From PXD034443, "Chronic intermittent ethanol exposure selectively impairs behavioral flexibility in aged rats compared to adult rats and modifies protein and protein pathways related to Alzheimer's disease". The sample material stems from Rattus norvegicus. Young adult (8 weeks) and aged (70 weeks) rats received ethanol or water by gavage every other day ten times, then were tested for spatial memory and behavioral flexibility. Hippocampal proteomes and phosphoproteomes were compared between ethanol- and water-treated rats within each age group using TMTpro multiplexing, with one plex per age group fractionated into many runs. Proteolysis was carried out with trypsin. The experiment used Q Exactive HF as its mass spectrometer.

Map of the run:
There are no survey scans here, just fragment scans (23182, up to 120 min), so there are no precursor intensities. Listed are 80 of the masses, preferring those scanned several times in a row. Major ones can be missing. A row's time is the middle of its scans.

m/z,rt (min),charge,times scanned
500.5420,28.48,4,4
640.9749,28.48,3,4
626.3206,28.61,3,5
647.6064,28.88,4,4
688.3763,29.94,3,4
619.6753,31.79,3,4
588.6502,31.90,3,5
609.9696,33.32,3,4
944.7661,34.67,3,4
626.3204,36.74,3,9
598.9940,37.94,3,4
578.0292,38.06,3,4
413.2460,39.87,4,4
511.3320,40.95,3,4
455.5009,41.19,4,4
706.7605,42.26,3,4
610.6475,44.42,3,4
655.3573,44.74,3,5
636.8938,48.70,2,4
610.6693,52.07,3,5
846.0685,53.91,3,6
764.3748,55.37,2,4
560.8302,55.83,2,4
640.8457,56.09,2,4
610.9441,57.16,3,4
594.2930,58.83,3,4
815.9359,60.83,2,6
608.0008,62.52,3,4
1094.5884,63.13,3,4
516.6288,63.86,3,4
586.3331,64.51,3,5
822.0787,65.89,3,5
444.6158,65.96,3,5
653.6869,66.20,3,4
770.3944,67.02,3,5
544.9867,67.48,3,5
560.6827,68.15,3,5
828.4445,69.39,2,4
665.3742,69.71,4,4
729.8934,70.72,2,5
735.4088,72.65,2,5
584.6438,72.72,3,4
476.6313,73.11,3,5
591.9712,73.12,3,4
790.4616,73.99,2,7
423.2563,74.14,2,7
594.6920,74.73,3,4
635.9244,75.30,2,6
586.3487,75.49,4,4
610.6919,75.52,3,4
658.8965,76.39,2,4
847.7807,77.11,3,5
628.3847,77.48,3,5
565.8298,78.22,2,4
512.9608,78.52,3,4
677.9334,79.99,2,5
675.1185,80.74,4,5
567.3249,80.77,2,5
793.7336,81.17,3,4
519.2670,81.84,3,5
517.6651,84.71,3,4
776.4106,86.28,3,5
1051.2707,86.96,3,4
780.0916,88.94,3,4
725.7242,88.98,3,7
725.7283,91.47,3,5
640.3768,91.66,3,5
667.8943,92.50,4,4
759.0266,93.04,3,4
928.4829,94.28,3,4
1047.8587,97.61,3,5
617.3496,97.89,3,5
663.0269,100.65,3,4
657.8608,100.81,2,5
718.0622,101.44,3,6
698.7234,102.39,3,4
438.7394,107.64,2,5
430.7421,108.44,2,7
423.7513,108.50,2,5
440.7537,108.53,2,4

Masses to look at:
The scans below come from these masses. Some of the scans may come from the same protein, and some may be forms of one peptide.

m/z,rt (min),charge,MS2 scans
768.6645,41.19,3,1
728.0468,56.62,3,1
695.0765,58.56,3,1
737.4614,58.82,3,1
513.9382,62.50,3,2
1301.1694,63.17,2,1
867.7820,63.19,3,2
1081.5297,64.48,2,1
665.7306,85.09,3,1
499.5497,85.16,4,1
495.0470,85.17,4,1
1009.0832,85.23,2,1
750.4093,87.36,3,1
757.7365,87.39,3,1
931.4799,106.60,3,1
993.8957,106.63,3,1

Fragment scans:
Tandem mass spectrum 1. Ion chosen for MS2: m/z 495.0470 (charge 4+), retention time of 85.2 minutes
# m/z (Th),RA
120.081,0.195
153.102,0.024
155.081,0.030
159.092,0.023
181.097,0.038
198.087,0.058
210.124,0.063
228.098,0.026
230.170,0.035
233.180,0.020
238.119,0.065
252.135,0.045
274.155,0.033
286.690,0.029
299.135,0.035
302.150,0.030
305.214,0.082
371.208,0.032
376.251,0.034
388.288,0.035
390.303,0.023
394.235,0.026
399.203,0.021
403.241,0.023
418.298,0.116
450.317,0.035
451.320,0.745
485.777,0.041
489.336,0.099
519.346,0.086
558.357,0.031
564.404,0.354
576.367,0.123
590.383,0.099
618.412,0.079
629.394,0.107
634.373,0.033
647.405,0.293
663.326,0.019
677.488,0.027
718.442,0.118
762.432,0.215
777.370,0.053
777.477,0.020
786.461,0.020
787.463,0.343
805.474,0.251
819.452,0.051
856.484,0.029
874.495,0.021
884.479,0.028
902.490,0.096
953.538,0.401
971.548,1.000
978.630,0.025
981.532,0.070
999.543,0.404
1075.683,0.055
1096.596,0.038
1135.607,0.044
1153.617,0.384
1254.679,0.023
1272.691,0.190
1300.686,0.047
Peak labels: {"Imm-F": 120.081, "int(T(-18.01)P-28)": 153.102, "int(PG)": 155.081, "int(T(-18.01)P)": 181.097, "int(GT(-18.01)P)": 238.119, "int(PPG)": 252.135, "int(PGF)": 302.150, "cleaved tag": 305.214, "a1": 390.303, "int(PPGF)": 399.203, "b1": 418.298, "y1": 451.320, "b2": 519.346, "b3-18": 558.357, "y2": 564.404, "b3": 576.367, "b4-18": 629.394, "b4": 647.405, "y3": 677.488, "b5": 762.432, "b6": 819.452, "a7": 874.495, "b7-18": 884.479, "b7": 902.490, "a8": 971.548, "y6": 978.630, "b8-18": 981.532, "b8": 999.543, "y7": 1075.683, "b9": 1096.596, "b10-18": 1135.607, "b10": 1153.617, "a11": 1272.691, "b11": 1300.686}
ID: (+304.21)-LTGADGT(-18.01)PPGFLLK(+304.21), probability 90%
Protein: Mitochondrial 2-oxoglutarate/malate carrier protein (Slc25a11, P97700)

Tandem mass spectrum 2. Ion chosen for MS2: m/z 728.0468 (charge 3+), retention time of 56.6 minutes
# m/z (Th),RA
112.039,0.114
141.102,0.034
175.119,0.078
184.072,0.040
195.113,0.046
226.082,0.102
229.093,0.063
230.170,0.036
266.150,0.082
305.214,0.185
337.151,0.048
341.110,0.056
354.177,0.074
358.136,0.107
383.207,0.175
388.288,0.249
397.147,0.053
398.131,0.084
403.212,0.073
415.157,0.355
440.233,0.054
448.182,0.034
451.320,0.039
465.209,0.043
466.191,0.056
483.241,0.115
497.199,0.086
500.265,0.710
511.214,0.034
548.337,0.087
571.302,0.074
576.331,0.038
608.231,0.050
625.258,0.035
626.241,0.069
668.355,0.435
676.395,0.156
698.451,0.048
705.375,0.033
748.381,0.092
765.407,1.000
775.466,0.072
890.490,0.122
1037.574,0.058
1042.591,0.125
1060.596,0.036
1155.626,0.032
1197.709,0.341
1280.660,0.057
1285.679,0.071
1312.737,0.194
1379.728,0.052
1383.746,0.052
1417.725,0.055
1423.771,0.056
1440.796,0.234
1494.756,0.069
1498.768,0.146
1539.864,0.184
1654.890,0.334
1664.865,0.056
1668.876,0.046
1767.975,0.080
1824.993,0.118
Peak labels: {"y1": 175.119, "int(PP)": 195.113, "b2-18": 226.082, "int(NN)": 229.093, "int(PPA)": 266.150, "cleaved tag": 305.214, "b3-17": 341.110, "b3": 358.136, "y7^2": 383.207, "b4-18": 397.147, "b4-17": 398.131, "y3": 403.212, "b4": 415.157, "y4-17": 483.241, "y4": 500.265, "b5-17": 511.214, "int(DK(+304.21))": 548.337, "y5": 571.302, "b6-18": 625.258, "b6-17": 626.241, "y6": 668.355, "int(QDK(+304.21))": 676.395, "int(K(+304.21)PPA)": 698.451, "y7-17": 748.381, "y7": 765.407, "int(VQDK(+304.21))": 775.466, "y8": 1197.709, "y9": 1312.737, "b10": 1417.725, "y10-17": 1423.771, "y10": 1440.796, "y11": 1539.864, "y12": 1654.890, "b13-18": 1664.865, "y13": 1767.975, "y14": 1824.993}
ID: (+42.01)-SNNGLDVQDK(+304.21)PPAPPMR, probability 99%
Protein: Serine/threonine-protein kinase PAK 1 (Pak1, P35465)

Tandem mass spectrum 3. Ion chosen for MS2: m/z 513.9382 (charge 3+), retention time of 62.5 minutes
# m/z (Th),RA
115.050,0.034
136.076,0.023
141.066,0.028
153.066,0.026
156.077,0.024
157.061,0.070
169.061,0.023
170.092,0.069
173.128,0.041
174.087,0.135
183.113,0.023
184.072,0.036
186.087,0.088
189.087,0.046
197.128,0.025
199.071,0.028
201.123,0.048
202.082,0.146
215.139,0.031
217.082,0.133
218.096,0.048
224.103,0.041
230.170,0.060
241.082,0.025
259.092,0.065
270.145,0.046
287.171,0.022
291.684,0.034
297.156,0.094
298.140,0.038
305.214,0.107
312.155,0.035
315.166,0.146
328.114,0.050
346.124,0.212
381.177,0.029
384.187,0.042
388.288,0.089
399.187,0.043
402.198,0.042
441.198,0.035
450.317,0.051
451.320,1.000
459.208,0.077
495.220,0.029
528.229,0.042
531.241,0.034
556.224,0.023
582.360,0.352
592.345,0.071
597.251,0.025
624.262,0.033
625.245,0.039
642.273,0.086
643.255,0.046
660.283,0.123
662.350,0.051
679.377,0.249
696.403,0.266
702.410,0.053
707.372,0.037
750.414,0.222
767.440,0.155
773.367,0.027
Peak labels: {"int(SL-28)": 173.128, "a2": 174.087, "int(SL-18)": 183.113, "b2-18": 184.072, "int(AN)": 186.087, "int(SE-28)": 189.087, "int(SE-18)": 199.071, "int(SL)": 201.123, "b2": 202.082, "int(SE)": 217.082, "int(EE-18)": 241.082, "int(EE)": 259.092, "a3": 287.171, "y2^2": 291.684, "b3-18": 297.156, "b3-17": 298.140, "cleaved tag": 305.214, "b3": 315.166, "int(SEE-18)": 328.114, "int(SEE)": 346.124, "b4-18": 384.187, "b4": 402.198, "y1": 451.320, "int(LSEE)": 459.208, "b5": 531.241, "y2": 582.360, "b6-18": 642.273, "b6-17": 643.255, "b6": 660.283, "y3-17": 679.377, "y3": 696.403, "y4-17": 750.414, "y4": 767.440, "b7": 773.367}
ID: NSLSEEIANMK(+304.21), probability 99%
Protein: Liprin-alpha-3 (Ppfia3, Q91Z79)

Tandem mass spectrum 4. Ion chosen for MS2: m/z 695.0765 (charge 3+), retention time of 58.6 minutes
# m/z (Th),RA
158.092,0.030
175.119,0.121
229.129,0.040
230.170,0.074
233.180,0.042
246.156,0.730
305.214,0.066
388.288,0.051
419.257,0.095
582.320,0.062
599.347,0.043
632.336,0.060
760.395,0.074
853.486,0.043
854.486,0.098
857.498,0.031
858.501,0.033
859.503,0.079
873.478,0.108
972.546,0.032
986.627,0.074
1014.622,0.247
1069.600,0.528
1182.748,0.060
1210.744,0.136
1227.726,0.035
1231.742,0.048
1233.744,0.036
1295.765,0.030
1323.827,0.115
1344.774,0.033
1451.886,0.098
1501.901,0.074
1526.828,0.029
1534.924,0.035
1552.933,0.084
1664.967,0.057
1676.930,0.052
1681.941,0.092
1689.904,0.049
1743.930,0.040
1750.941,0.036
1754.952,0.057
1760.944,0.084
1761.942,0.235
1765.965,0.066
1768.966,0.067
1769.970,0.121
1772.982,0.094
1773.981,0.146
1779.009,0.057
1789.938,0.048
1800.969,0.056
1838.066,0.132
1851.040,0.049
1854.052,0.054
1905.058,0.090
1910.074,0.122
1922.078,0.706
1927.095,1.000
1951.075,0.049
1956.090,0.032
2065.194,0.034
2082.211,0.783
Peak labels: {"y1-17": 158.092, "y1": 175.119, "y2-17": 229.129, "y2": 246.156, "cleaved tag": 305.214, "b1": 419.257, "b2": 582.320, "y6": 632.336, "y7": 760.395, "y8": 873.478, "y9": 972.546, "a3": 986.627, "b3": 1014.622, "y10": 1069.600, "a5": 1182.748, "b5": 1210.744, "b6": 1323.827, "b7": 1451.886, "y11": 1501.901, "b8-18": 1534.924, "b8": 1552.933, "y12": 1664.967, "b11": 1838.066}
ID: (+304.21)-NYK(+304.21)PVLQTIGDAR, probability 99%
Protein: Neutral cholesterol ester hydrolase 1 (Nceh1, B2GV54)

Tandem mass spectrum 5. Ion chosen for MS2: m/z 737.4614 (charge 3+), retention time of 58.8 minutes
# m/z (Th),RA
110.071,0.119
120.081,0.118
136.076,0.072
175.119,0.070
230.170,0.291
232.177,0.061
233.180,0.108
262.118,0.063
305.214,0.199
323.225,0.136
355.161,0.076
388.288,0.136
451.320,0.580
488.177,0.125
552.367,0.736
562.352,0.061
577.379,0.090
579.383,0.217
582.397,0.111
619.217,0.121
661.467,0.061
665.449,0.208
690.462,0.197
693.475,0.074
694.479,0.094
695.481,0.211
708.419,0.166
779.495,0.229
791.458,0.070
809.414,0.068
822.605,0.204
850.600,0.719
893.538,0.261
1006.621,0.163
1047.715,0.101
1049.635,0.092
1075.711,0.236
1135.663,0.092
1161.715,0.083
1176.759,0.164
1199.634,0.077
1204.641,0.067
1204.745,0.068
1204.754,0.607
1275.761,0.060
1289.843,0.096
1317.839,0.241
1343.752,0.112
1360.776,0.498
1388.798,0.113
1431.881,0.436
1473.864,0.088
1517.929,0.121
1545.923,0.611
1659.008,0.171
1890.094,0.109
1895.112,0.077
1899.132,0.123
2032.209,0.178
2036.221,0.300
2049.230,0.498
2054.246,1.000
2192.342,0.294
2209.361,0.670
Peak labels: {"cleaved tag": 305.214, "int(PQE)": 355.161, "y1": 451.320, "y2": 552.367, "y3": 665.449, "y4": 779.495, "a2": 822.605, "b2": 850.600, "y5": 893.538, "y6": 1006.621, "a4": 1047.715, "b4": 1075.711, "y7": 1135.663, "a5": 1176.759, "b5": 1204.754, "a6": 1289.843, "b6": 1317.839, "y9-17": 1343.752, "y9": 1360.776, "b7": 1431.881, "y10": 1473.864, "a8": 1517.929, "b8": 1545.923, "b9": 1659.008}
ID: (+304.21)-K(+304.21)IPQELNNITK(+304.21), probability 99%
Protein: RNA binding motif protein 27 (Rbm27, A0ABK0L4J7)

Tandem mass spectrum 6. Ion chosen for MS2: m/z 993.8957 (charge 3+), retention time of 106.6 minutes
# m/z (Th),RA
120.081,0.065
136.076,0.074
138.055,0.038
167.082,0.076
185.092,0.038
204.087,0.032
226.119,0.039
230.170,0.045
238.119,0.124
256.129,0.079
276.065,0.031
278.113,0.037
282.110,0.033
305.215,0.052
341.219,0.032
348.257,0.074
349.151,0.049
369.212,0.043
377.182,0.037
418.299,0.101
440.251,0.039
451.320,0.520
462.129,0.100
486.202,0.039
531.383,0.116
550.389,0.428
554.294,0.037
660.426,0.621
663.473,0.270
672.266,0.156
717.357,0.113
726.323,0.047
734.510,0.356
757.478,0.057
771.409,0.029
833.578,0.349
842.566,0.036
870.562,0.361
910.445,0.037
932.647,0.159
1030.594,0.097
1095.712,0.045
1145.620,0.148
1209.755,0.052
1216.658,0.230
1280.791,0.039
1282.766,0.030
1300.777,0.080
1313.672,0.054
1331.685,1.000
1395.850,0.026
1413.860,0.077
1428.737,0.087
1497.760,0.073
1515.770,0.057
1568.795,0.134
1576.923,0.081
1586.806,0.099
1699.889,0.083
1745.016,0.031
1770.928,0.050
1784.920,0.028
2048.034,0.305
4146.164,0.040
Peak labels: {"Imm-Y": 136.076, "int(PS-18)": 167.082, "int(PS)": 185.092, "int(PSA-18)": 238.119, "int(PSA)": 256.129, "int(C(+57.02)D)": 276.065, "int(NY)": 278.113, "cleaved tag": 305.215, "int(ANY)": 349.151, "int(PSAL)": 369.212, "int(NYV)": 377.182, "b1": 418.299, "int(PSALA)": 440.251, "y1": 451.320, "int(C(+57.02)DAD)": 462.129, "int(PIC(+57.02)D)": 486.202, "b2": 531.383, "y2": 550.389, "int(PSALAN)": 554.294, "b3": 660.426, "y3": 663.473, "int(PIC(+57.02)DAD)": 672.266, "y4": 734.510, "b4": 757.478, "y5": 833.578, "a5": 842.566, "b5": 870.562, "y6": 932.647, "b6": 1030.594, "y7": 1095.712, "b7": 1145.620, "y8": 1209.755, "b8": 1216.658, "y9": 1280.791, "b9-18": 1313.672, "b9": 1331.685, "b10": 1428.737, "b11-18": 1497.760, "b11": 1515.770, "b12-18": 1568.795, "b12": 1586.806, "b13": 1699.889, "b14": 1770.928, "b16": 2048.034}
ID: (+304.21)-LLEPIC(+57.02)DADPSALANYVVALVK(+304.21), probability 99%
Protein: RNA binding motif protein 27 (Rbm27, A0ABK0L4J7)

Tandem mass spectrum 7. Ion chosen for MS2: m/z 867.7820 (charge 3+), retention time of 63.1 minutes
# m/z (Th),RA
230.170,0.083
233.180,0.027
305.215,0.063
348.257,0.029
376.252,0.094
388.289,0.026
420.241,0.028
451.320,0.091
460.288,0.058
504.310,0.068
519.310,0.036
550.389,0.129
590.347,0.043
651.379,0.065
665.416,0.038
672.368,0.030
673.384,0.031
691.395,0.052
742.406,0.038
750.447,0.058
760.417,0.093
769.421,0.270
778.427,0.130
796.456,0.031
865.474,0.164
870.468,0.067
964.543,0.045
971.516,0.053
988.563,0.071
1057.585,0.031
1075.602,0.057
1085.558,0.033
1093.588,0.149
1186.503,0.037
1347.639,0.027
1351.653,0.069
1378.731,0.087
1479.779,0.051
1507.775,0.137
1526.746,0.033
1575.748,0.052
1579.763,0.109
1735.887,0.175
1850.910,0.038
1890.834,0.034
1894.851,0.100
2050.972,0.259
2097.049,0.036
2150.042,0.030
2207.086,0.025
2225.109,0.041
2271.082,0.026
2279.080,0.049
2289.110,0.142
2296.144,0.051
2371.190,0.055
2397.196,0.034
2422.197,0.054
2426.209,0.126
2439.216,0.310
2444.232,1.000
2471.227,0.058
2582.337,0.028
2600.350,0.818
Peak labels: {"cleaved tag": 305.215, "b1": 420.241, "y4": 460.288, "b2": 519.310, "b3": 590.347, "y6": 672.368, "b4-18": 673.384, "b4": 691.395, "b5-18": 760.417, "y7": 769.421, "b5": 778.427, "y8": 870.468, "y9": 971.516, "b7": 988.563, "b8-18": 1057.585, "b8": 1075.602, "y10": 1085.558, "y14": 1526.746}
ID: (+304.21)-DVATSPISPTENNTTPPDALTR, probability 99%
Protein: Serine/threonine-protein kinase PAK 1 (Pak1, P35465)

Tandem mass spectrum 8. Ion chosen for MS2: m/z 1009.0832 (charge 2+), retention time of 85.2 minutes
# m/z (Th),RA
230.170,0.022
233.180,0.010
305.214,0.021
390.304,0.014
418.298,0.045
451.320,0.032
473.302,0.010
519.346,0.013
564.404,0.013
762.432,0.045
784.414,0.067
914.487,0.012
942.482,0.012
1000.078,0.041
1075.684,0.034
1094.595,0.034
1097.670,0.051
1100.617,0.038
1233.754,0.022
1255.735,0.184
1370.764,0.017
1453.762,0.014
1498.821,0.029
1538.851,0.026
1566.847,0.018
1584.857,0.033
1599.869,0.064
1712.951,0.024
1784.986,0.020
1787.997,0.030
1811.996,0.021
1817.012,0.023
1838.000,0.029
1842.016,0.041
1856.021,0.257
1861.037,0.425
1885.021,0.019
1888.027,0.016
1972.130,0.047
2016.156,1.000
Compared with scan 1, this peptide measures about 39.99 Da heavier. Recurring here: scan 1's b1, b2, y1, y2 and y7. Shifted by that mass: scan 1's b7 to 942.482.
Peak labels: {"cleaved tag": 305.214, "a1": 390.304, "b1": 418.298, "y1": 451.320, "b2": 519.346, "y2": 564.404, "b5": 784.414, "a7": 914.487, "b7": 942.482, "precursor-18^2": 1000.078, "y7": 1075.684, "y9": 1233.754, "y10": 1370.764, "b12": 1453.762, "y12": 1498.821, "a13": 1538.851, "b13": 1566.847, "y13": 1599.869}
ID: (+304.21)-LTGADGTPPGFLLK(+304.21) plus a sodium ion in place of a proton (+21.982 Da), site not determined, probability 90%
Protein: Mitochondrial 2-oxoglutarate/malate carrier protein (Slc25a11, P97700)

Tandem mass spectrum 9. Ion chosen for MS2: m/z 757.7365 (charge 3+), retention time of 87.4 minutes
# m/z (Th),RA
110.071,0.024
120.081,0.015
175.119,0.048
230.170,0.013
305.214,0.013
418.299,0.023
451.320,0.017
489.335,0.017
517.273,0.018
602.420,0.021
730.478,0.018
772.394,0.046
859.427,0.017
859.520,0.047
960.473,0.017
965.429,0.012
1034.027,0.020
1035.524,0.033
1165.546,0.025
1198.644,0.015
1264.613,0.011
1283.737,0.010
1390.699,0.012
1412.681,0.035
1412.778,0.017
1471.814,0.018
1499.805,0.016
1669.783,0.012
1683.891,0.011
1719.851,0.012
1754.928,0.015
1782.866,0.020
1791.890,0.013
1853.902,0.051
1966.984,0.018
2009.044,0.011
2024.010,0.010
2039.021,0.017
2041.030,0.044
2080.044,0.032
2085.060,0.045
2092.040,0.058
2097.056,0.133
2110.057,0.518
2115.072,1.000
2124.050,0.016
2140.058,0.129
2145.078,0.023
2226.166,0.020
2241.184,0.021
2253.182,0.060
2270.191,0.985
Peak labels: {"y1": 175.119, "cleaved tag": 305.214, "b1": 418.299, "b2": 489.335, "y5": 517.273, "b3": 602.420, "b4": 730.478, "y8": 772.394, "y9": 859.427, "y10": 960.473, "b8": 1198.644, "y14": 1390.699, "b10": 1412.778, "a11": 1471.814, "b11": 1499.805, "y16": 1669.783, "b13": 1683.891, "b14": 1754.928, "y17": 1782.866, "y18": 1853.902, "b18-17": 2080.044}
ID: (+304.21)-LAIQEMVSLTSPSAPASSR + a sodium ion in place of a proton (+21.982 Da) (site open), probability 40%
Protein: Liprin-alpha-3 (Ppfia3, Q91Z79), if the peptide is right

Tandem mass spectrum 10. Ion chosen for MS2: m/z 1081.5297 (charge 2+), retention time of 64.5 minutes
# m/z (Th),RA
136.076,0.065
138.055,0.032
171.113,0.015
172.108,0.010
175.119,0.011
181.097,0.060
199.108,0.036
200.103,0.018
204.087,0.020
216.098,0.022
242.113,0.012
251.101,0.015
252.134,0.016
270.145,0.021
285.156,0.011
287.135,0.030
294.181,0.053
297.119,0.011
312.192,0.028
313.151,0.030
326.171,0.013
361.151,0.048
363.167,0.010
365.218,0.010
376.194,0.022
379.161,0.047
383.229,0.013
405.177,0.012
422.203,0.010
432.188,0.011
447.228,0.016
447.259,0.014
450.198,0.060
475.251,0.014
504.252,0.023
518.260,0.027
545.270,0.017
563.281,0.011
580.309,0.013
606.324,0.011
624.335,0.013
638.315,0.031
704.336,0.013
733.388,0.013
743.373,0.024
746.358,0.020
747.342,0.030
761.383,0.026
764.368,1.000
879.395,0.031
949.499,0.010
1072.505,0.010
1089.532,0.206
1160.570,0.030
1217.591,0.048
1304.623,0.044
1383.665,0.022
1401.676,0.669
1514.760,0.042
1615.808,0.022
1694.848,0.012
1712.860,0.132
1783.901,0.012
Peak labels: {"Imm-Y": 136.076, "int(PT-28)": 171.113, "int(QA-28)": 172.108, "y1": 175.119, "int(PT-18)": 181.097, "int(PT)": 199.108, "int(QA)": 200.103, "int(SQ)": 216.098, "int(PSG)": 242.113, "b2": 251.101, "int(APT-18)": 252.134, "int(APT)": 270.145, "int(SQA)": 287.135, "int(PTL-18)": 294.181, "int(PTL)": 312.192, "int(PSGA)": 313.151, "int(PLD)": 326.171, "b3-18": 361.151, "y4": 376.194, "b3": 379.161, "int(APTL)": 383.229, "a4": 422.203, "b4-18": 432.188, "y5": 447.228, "b4": 450.198, "y6": 504.252, "y11^2": 545.270, "a7": 733.388, "b7-18": 743.373, "y8-18": 746.358, "y8-17": 747.342, "b7": 761.383, "y8": 764.368, "y9": 879.395, "y11": 1089.532, "y12": 1160.570, "y13": 1217.591, "y14": 1304.623, "y15-18": 1383.665, "y15": 1401.676, "y16": 1514.760, "y17": 1615.808, "y18-18": 1694.848, "y18": 1712.860, "y19": 1783.901}
ID: YSQAPTLPSGAPLDPYGAGSGR, probability 99%
Protein: Liprin-alpha-3 (Ppfia3, Q91Z79)

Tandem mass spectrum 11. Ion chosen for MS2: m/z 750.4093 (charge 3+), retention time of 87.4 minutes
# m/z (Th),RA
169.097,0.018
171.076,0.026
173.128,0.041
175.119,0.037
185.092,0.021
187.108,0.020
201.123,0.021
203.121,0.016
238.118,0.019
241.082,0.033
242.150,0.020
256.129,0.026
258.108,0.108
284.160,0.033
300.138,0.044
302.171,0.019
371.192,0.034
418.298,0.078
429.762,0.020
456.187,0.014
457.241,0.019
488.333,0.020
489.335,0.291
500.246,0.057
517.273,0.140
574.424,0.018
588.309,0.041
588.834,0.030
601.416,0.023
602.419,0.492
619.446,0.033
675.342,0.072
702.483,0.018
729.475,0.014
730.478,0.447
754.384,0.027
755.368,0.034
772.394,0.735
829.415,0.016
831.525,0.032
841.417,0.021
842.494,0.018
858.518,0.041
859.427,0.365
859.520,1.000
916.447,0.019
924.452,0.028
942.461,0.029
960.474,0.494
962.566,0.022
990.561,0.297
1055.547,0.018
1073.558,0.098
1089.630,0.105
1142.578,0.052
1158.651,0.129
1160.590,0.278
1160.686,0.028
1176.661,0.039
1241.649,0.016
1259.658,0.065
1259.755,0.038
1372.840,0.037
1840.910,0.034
Peak labels: {"int(AP)": 169.097, "int(SL-28)": 173.128, "y1": 175.119, "int(SP)": 185.092, "int(VS)": 187.108, "int(SL)": 201.123, "int(PSA-18)": 238.118, "int(IQ)": 242.150, "int(PSA)": 256.129, "int(QE)": 258.108, "int(SLT-18)": 284.160, "int(SLT)": 302.171, "int(IQE)": 371.192, "b1": 418.298, "b2": 489.335, "y5-17": 500.246, "y5": 517.273, "a3": 574.424, "y6": 588.309, "b3": 602.419, "y7": 675.342, "a4": 702.483, "b4": 730.478, "y8-18": 754.384, "y8-17": 755.368, "y8": 772.394, "a5": 831.525, "y9-18": 841.417, "b5-17": 842.494, "y9": 859.427, "b5": 859.520, "y10-18": 942.461, "y10": 960.474, "a6": 962.566, "b6": 990.561, "y11-18": 1055.547, "y11": 1073.558, "b7": 1089.630, "y12-18": 1142.578, "b8-18": 1158.651, "y12": 1160.590, "b8": 1176.661, "y13-18": 1241.649, "y13": 1259.658}
ID: (+304.21)-LAIQEMVSLTSPSAPASSR, probability 99%
Protein: Liprin-alpha-3 (Ppfia3, Q91Z79)

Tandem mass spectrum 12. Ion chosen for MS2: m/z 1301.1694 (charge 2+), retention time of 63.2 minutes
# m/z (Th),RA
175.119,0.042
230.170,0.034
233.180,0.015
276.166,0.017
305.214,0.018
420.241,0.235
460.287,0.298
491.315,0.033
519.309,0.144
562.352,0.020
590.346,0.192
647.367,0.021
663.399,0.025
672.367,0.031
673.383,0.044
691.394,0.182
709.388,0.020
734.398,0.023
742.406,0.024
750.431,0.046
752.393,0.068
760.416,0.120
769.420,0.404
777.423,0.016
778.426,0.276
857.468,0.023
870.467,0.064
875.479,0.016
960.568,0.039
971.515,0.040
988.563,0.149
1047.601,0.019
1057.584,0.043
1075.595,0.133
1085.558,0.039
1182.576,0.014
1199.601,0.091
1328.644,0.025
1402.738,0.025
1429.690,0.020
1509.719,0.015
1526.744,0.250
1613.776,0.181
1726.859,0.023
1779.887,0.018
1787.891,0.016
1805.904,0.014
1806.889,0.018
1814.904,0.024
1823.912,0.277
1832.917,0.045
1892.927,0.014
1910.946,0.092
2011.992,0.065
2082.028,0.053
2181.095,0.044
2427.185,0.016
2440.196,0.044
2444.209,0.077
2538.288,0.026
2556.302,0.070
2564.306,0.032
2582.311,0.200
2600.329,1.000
The same neutral mass as scan 7, at another charge and at about the same time. Shared peaks include scan 7's b8, y4, y6, y7, y8, y9, y10 and y14.
Peak labels: {"y1": 175.119, "y2": 276.166, "cleaved tag": 305.214, "b1": 420.241, "y4": 460.287, "a2": 491.315, "b2": 519.309, "a3": 562.352, "b3": 590.346, "a4": 663.399, "y6": 672.367, "b4-18": 673.383, "b4": 691.394, "a5": 750.431, "y7-17": 752.393, "b5-18": 760.416, "y7": 769.420, "b5": 778.426, "b6-18": 857.468, "y8": 870.467, "b6": 875.479, "a7": 960.568, "y9": 971.515, "b7": 988.563, "a8": 1047.601, "b8-18": 1057.584, "b8": 1075.595, "y10": 1085.558, "y11-17": 1182.576, "y11": 1199.601, "y12": 1328.644, "b11": 1402.738, "y13": 1429.690, "y14-17": 1509.719, "y14": 1526.744, "y15": 1613.776, "y16": 1726.859, "y17-18": 1805.904, "y17-17": 1806.889, "b15-18": 1814.904, "y17": 1823.912, "b15": 1832.917, "y18-18": 1892.927, "y18": 1910.946, "y19": 2011.992}
ID: (+304.21)-DVATSPISPTENNTTPPDALTR, probability 99%
Protein: Serine/threonine-protein kinase PAK 1 (Pak1, P35465)

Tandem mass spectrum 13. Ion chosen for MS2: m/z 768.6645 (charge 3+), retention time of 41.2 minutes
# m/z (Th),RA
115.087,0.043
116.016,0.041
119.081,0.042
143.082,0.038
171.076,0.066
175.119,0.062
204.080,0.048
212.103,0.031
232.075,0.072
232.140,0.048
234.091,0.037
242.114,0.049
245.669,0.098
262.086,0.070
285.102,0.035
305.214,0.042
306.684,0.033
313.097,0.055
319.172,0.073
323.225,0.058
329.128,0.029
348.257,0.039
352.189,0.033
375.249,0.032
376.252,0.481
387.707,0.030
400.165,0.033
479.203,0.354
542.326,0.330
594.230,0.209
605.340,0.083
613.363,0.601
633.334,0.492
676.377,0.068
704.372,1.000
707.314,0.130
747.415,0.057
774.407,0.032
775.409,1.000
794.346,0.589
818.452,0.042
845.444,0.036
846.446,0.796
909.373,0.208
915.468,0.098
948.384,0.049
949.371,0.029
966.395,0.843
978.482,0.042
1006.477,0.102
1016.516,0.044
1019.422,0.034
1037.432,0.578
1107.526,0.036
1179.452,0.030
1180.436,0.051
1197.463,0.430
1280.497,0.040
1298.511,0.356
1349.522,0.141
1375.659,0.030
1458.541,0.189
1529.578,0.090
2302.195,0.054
Peak labels: {"int(AA-28)": 115.087, "int(AA)": 143.082, "y1": 175.119, "int(C(+57.02)A-28)": 204.080, "int(C(+57.02)A)": 232.075, "y2": 232.140, "int(C(+57.02)T-28)": 234.091, "int(C(+57.02)T)": 262.086, "cleaved tag": 305.214, "y3": 319.172, "int(PC(+57.02)A)": 329.128, "a1": 348.257, "b1": 376.252, "int(PC(+57.02)AA)": 400.165, "y4": 479.203, "y5": 594.230, "a3": 605.340, "b3": 633.334, "a4": 676.377, "b4": 704.372, "y6": 707.314, "a5": 747.415, "b5": 775.409, "y7": 794.346, "a6": 818.452, "b6": 846.446, "y8": 909.373, "y9-18": 948.384, "y9-17": 949.371, "y9": 966.395, "a7": 978.482, "b7": 1006.477, "y10-18": 1019.422, "y10": 1037.432, "b8": 1107.526, "y11-18": 1179.452, "y11-17": 1180.436, "y11": 1197.463, "y12-18": 1280.497, "y12": 1298.511, "y13": 1458.541, "y14": 1529.578}
ID: (+304.21)-APC(+57.02)AAAC(+57.02)TC(+57.02)AGDSLDC(+57.02)SGR, probability 99%
Protein: Leucine-rich repeats and immunoglobulin-like domains 1 (Lrig1, M0RB60)

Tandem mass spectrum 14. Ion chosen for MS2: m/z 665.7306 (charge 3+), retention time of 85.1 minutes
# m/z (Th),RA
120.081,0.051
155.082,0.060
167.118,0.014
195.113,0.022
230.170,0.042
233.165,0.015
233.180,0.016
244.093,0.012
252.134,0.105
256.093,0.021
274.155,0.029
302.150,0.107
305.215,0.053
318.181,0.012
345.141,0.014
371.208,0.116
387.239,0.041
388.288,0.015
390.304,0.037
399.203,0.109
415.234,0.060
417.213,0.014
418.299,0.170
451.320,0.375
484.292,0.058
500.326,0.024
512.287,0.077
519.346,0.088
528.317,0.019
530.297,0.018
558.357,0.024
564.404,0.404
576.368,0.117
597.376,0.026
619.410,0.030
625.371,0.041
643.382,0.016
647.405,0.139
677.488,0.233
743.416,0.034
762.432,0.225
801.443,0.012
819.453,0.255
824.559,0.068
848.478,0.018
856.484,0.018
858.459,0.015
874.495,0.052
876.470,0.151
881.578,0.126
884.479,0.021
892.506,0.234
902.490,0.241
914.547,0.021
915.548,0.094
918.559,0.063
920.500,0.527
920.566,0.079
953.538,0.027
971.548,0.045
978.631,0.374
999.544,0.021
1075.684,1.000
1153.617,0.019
Relative to scan 1, the neutral mass is about 18.01 Da heavier. Shared peaks include that scan's b4, b5, b6, y1, y2, y3, y6 and y7. Moved by the same mass: scan 1's b7 to 920.500.
Peak labels: {"Imm-F": 120.081, "int(PG)": 155.082, "int(PP-28)": 167.118, "int(PP)": 195.113, "int(GAD)": 244.093, "int(PPG)": 252.134, "int(PGF)": 302.150, "cleaved tag": 305.215, "int(GFL)": 318.181, "int(TGAD)": 345.141, "a1": 390.304, "int(PPGF)": 399.203, "int(PGFL)": 415.234, "b1": 418.299, "y1": 451.320, "int(PPGFL)": 512.287, "b2": 519.346, "int(PGFLL)": 528.317, "b3-18": 558.357, "y2": 564.404, "b3": 576.368, "a4": 619.410, "int(PPGFLL)": 625.371, "b4": 647.405, "y3": 677.488, "b5": 762.432, "b6-18": 801.443, "b6": 819.453, "y4": 824.559, "y5": 881.578, "a7": 892.506, "b7-18": 902.490, "b7": 920.500, "y6": 978.631, "b8-18": 999.544, "y7": 1075.684, "b10-18": 1153.617}
ID: (+304.21)-LTGADGTPPGFLLK(+304.21), probability 99%
Protein: Mitochondrial 2-oxoglutarate/malate carrier protein (Slc25a11, P97700)

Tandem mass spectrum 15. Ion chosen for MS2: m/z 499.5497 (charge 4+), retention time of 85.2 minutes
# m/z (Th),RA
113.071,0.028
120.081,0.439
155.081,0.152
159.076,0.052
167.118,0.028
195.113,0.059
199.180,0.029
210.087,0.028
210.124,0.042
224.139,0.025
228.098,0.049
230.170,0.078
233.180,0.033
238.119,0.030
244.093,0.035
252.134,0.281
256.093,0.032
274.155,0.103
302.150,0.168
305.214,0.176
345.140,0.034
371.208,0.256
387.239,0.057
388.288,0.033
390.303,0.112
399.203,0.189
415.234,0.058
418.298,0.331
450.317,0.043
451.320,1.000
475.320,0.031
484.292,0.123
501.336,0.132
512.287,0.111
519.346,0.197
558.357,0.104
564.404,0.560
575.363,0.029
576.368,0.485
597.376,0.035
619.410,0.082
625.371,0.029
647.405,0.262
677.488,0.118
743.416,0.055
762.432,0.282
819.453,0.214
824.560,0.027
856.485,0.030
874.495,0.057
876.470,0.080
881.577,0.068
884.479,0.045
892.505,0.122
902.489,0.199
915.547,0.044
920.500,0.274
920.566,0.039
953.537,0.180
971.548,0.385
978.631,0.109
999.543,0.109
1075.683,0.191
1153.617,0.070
Same neutral mass as scan 14, in a different charge state and at about the same time. Recurring here: that scan's b7, y1, y2, y3, y4, y5, y6 and y7.
Peak labels: {"Imm-F": 120.081, "int(PG)": 155.081, "int(TG)": 159.076, "int(PP-28)": 167.118, "int(PP)": 195.113, "int(GAD)": 244.093, "int(PPG)": 252.134, "int(PGF)": 302.150, "cleaved tag": 305.214, "int(TGAD)": 345.140, "a1": 390.303, "int(PPGF)": 399.203, "int(PGFL)": 415.234, "b1": 418.298, "y1": 451.320, "b2-18": 501.336, "int(PPGFL)": 512.287, "b2": 519.346, "b3-18": 558.357, "y2": 564.404, "b3": 576.368, "a4": 619.410, "int(PPGFLL)": 625.371, "b4": 647.405, "y3": 677.488, "b5": 762.432, "b6": 819.453, "y4": 824.560, "y5": 881.577, "a7": 892.505, "b7-18": 902.489, "b7": 920.500, "y6": 978.631, "b8-18": 999.543, "y7": 1075.683, "b10-18": 1153.617}
ID: (+304.21)-LTGADGTPPGFLLK(+304.21), probability 99%
Protein: Mitochondrial 2-oxoglutarate/malate carrier protein (Slc25a11, P97700)

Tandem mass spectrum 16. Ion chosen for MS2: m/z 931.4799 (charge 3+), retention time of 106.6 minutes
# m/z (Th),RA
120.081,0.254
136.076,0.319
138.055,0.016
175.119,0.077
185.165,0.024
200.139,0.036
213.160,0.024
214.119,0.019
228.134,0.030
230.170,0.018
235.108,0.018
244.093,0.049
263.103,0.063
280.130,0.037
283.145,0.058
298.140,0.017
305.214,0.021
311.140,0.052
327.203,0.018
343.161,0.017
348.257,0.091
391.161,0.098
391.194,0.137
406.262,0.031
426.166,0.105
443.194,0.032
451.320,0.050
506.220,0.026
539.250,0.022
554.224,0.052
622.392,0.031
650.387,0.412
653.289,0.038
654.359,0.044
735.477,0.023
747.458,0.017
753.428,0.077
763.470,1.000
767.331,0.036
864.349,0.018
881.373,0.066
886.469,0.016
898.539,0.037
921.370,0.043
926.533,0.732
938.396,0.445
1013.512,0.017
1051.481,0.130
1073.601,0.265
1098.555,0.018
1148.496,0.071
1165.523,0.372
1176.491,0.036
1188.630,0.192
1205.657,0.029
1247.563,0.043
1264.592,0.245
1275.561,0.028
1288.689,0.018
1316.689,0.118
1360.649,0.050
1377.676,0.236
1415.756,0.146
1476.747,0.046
Peak labels: {"Imm-F": 120.081, "Imm-Y": 136.076, "y1": 175.119, "int(VL-28)": 185.165, "int(QV-28)": 200.139, "int(VL)": 213.160, "int(VN)": 214.119, "int(QV)": 228.134, "int(FD-28)": 235.108, "int(DQ)": 244.093, "int(FD)": 263.103, "int(YF-28)": 283.145, "cleaved tag": 305.214, "int(YF)": 311.140, "int(LVN)": 327.203, "int(DQV)": 343.161, "int(FDQ)": 391.161, "y3": 391.194, "b1": 406.262, "int(YFD)": 426.166, "y4": 506.220, "int(IYFD)": 539.250, "int(YFDQ)": 554.224, "a3": 622.392, "b3": 650.387, "y5": 653.289, "a4": 735.477, "b4": 763.470, "y6": 767.331, "y7-17": 864.349, "y7": 881.373, "a5": 898.539, "y8-17": 921.370, "b5": 926.533, "y8": 938.396, "y9": 1051.481, "b6": 1073.601, "y10-17": 1148.496, "y10": 1165.523, "b7": 1188.630, "y11-17": 1247.563, "y11": 1264.592, "a8": 1288.689, "b8": 1316.689, "y12-17": 1360.649, "y12": 1377.676, "b9": 1415.756, "y13": 1476.747}
ID: (+304.21)-TMIIYFDQVLVNIGNNFDSER, probability 99%
Protein: Cerebellin-1 (Cbln1, P63182)

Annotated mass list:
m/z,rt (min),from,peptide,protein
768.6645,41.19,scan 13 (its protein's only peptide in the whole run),(+304.21)-APC(+57.02)AAAC(+57.02)TC(+57.02)AGDSLDC(+57.02)SGR,Lrig1 (rests on one peptide)
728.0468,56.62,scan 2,(+42.01)-SNNGLDVQDK(+304.21)PPAPPMR,Pak1
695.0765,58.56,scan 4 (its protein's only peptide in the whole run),(+304.21)-NYK(+304.21)PVLQTIGDAR,Nceh1 (rests on one peptide)
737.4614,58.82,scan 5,(+304.21)-K(+304.21)IPQELNNITK(+304.21),Rbm27
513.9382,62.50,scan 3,NSLSEEIANMK(+304.21),Ppfia3
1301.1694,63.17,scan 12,(+304.21)-DVATSPISPTENNTTPPDALTR,Pak1
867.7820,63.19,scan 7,(+304.21)-DVATSPISPTENNTTPPDALTR,Pak1
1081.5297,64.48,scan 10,YSQAPTLPSGAPLDPYGAGSGR,Ppfia3
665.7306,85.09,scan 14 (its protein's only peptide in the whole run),(+304.21)-LTGADGTPPGFLLK(+304.21),Slc25a11 (rests on one peptide)
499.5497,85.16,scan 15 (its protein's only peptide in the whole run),(+304.21)-LTGADGTPPGFLLK(+304.21),Slc25a11 (rests on one peptide)
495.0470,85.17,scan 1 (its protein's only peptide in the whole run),(+304.21)-LTGADGT(-18.01)PPGFLLK(+304.21),Slc25a11 (rests on one peptide)
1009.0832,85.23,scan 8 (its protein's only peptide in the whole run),"(+304.21)-LTGADGTPPGFLLK(+304.21), carrying a sodium ion in place of a proton (+21.982 Da) at an undetermined site",Slc25a11 (rests on one peptide)
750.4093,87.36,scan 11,(+304.21)-LAIQEMVSLTSPSAPASSR,Ppfia3
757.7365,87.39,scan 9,"(+304.21)-LAIQEMVSLTSPSAPASSR plus a sodium ion in place of a proton (+21.982 Da), site not determined (only a guess)","Ppfia3, if the peptide is right"
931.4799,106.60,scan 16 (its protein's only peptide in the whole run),(+304.21)-TMIIYFDQVLVNIGNNFDSER,Cbln1 (rests on one peptide)
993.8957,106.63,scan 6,(+304.21)-LLEPIC(+57.02)DADPSALANYVVALVK(+304.21),Rbm27

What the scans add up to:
- Scans 2, 7 and 12: 2 peptides of Serine/threonine-protein kinase PAK 1 (Pak1, P35465). These scans cover residues 2-18 and 215-236 of its 544 residues.
- Scans 3, 10 and 11: 3 peptides of Liprin-alpha-3 (Ppfia3, Q91Z79). These scans cover residues 460-470, 517-538 and 894-912 of its 1192 residues. Scan 9 may belong here too.
- Scans 5 and 6: 2 peptides of RNA binding motif protein 27 (Rbm27, A0ABK0L4J7). These scans cover residues 16-37 and 592-602 of its 1046 residues.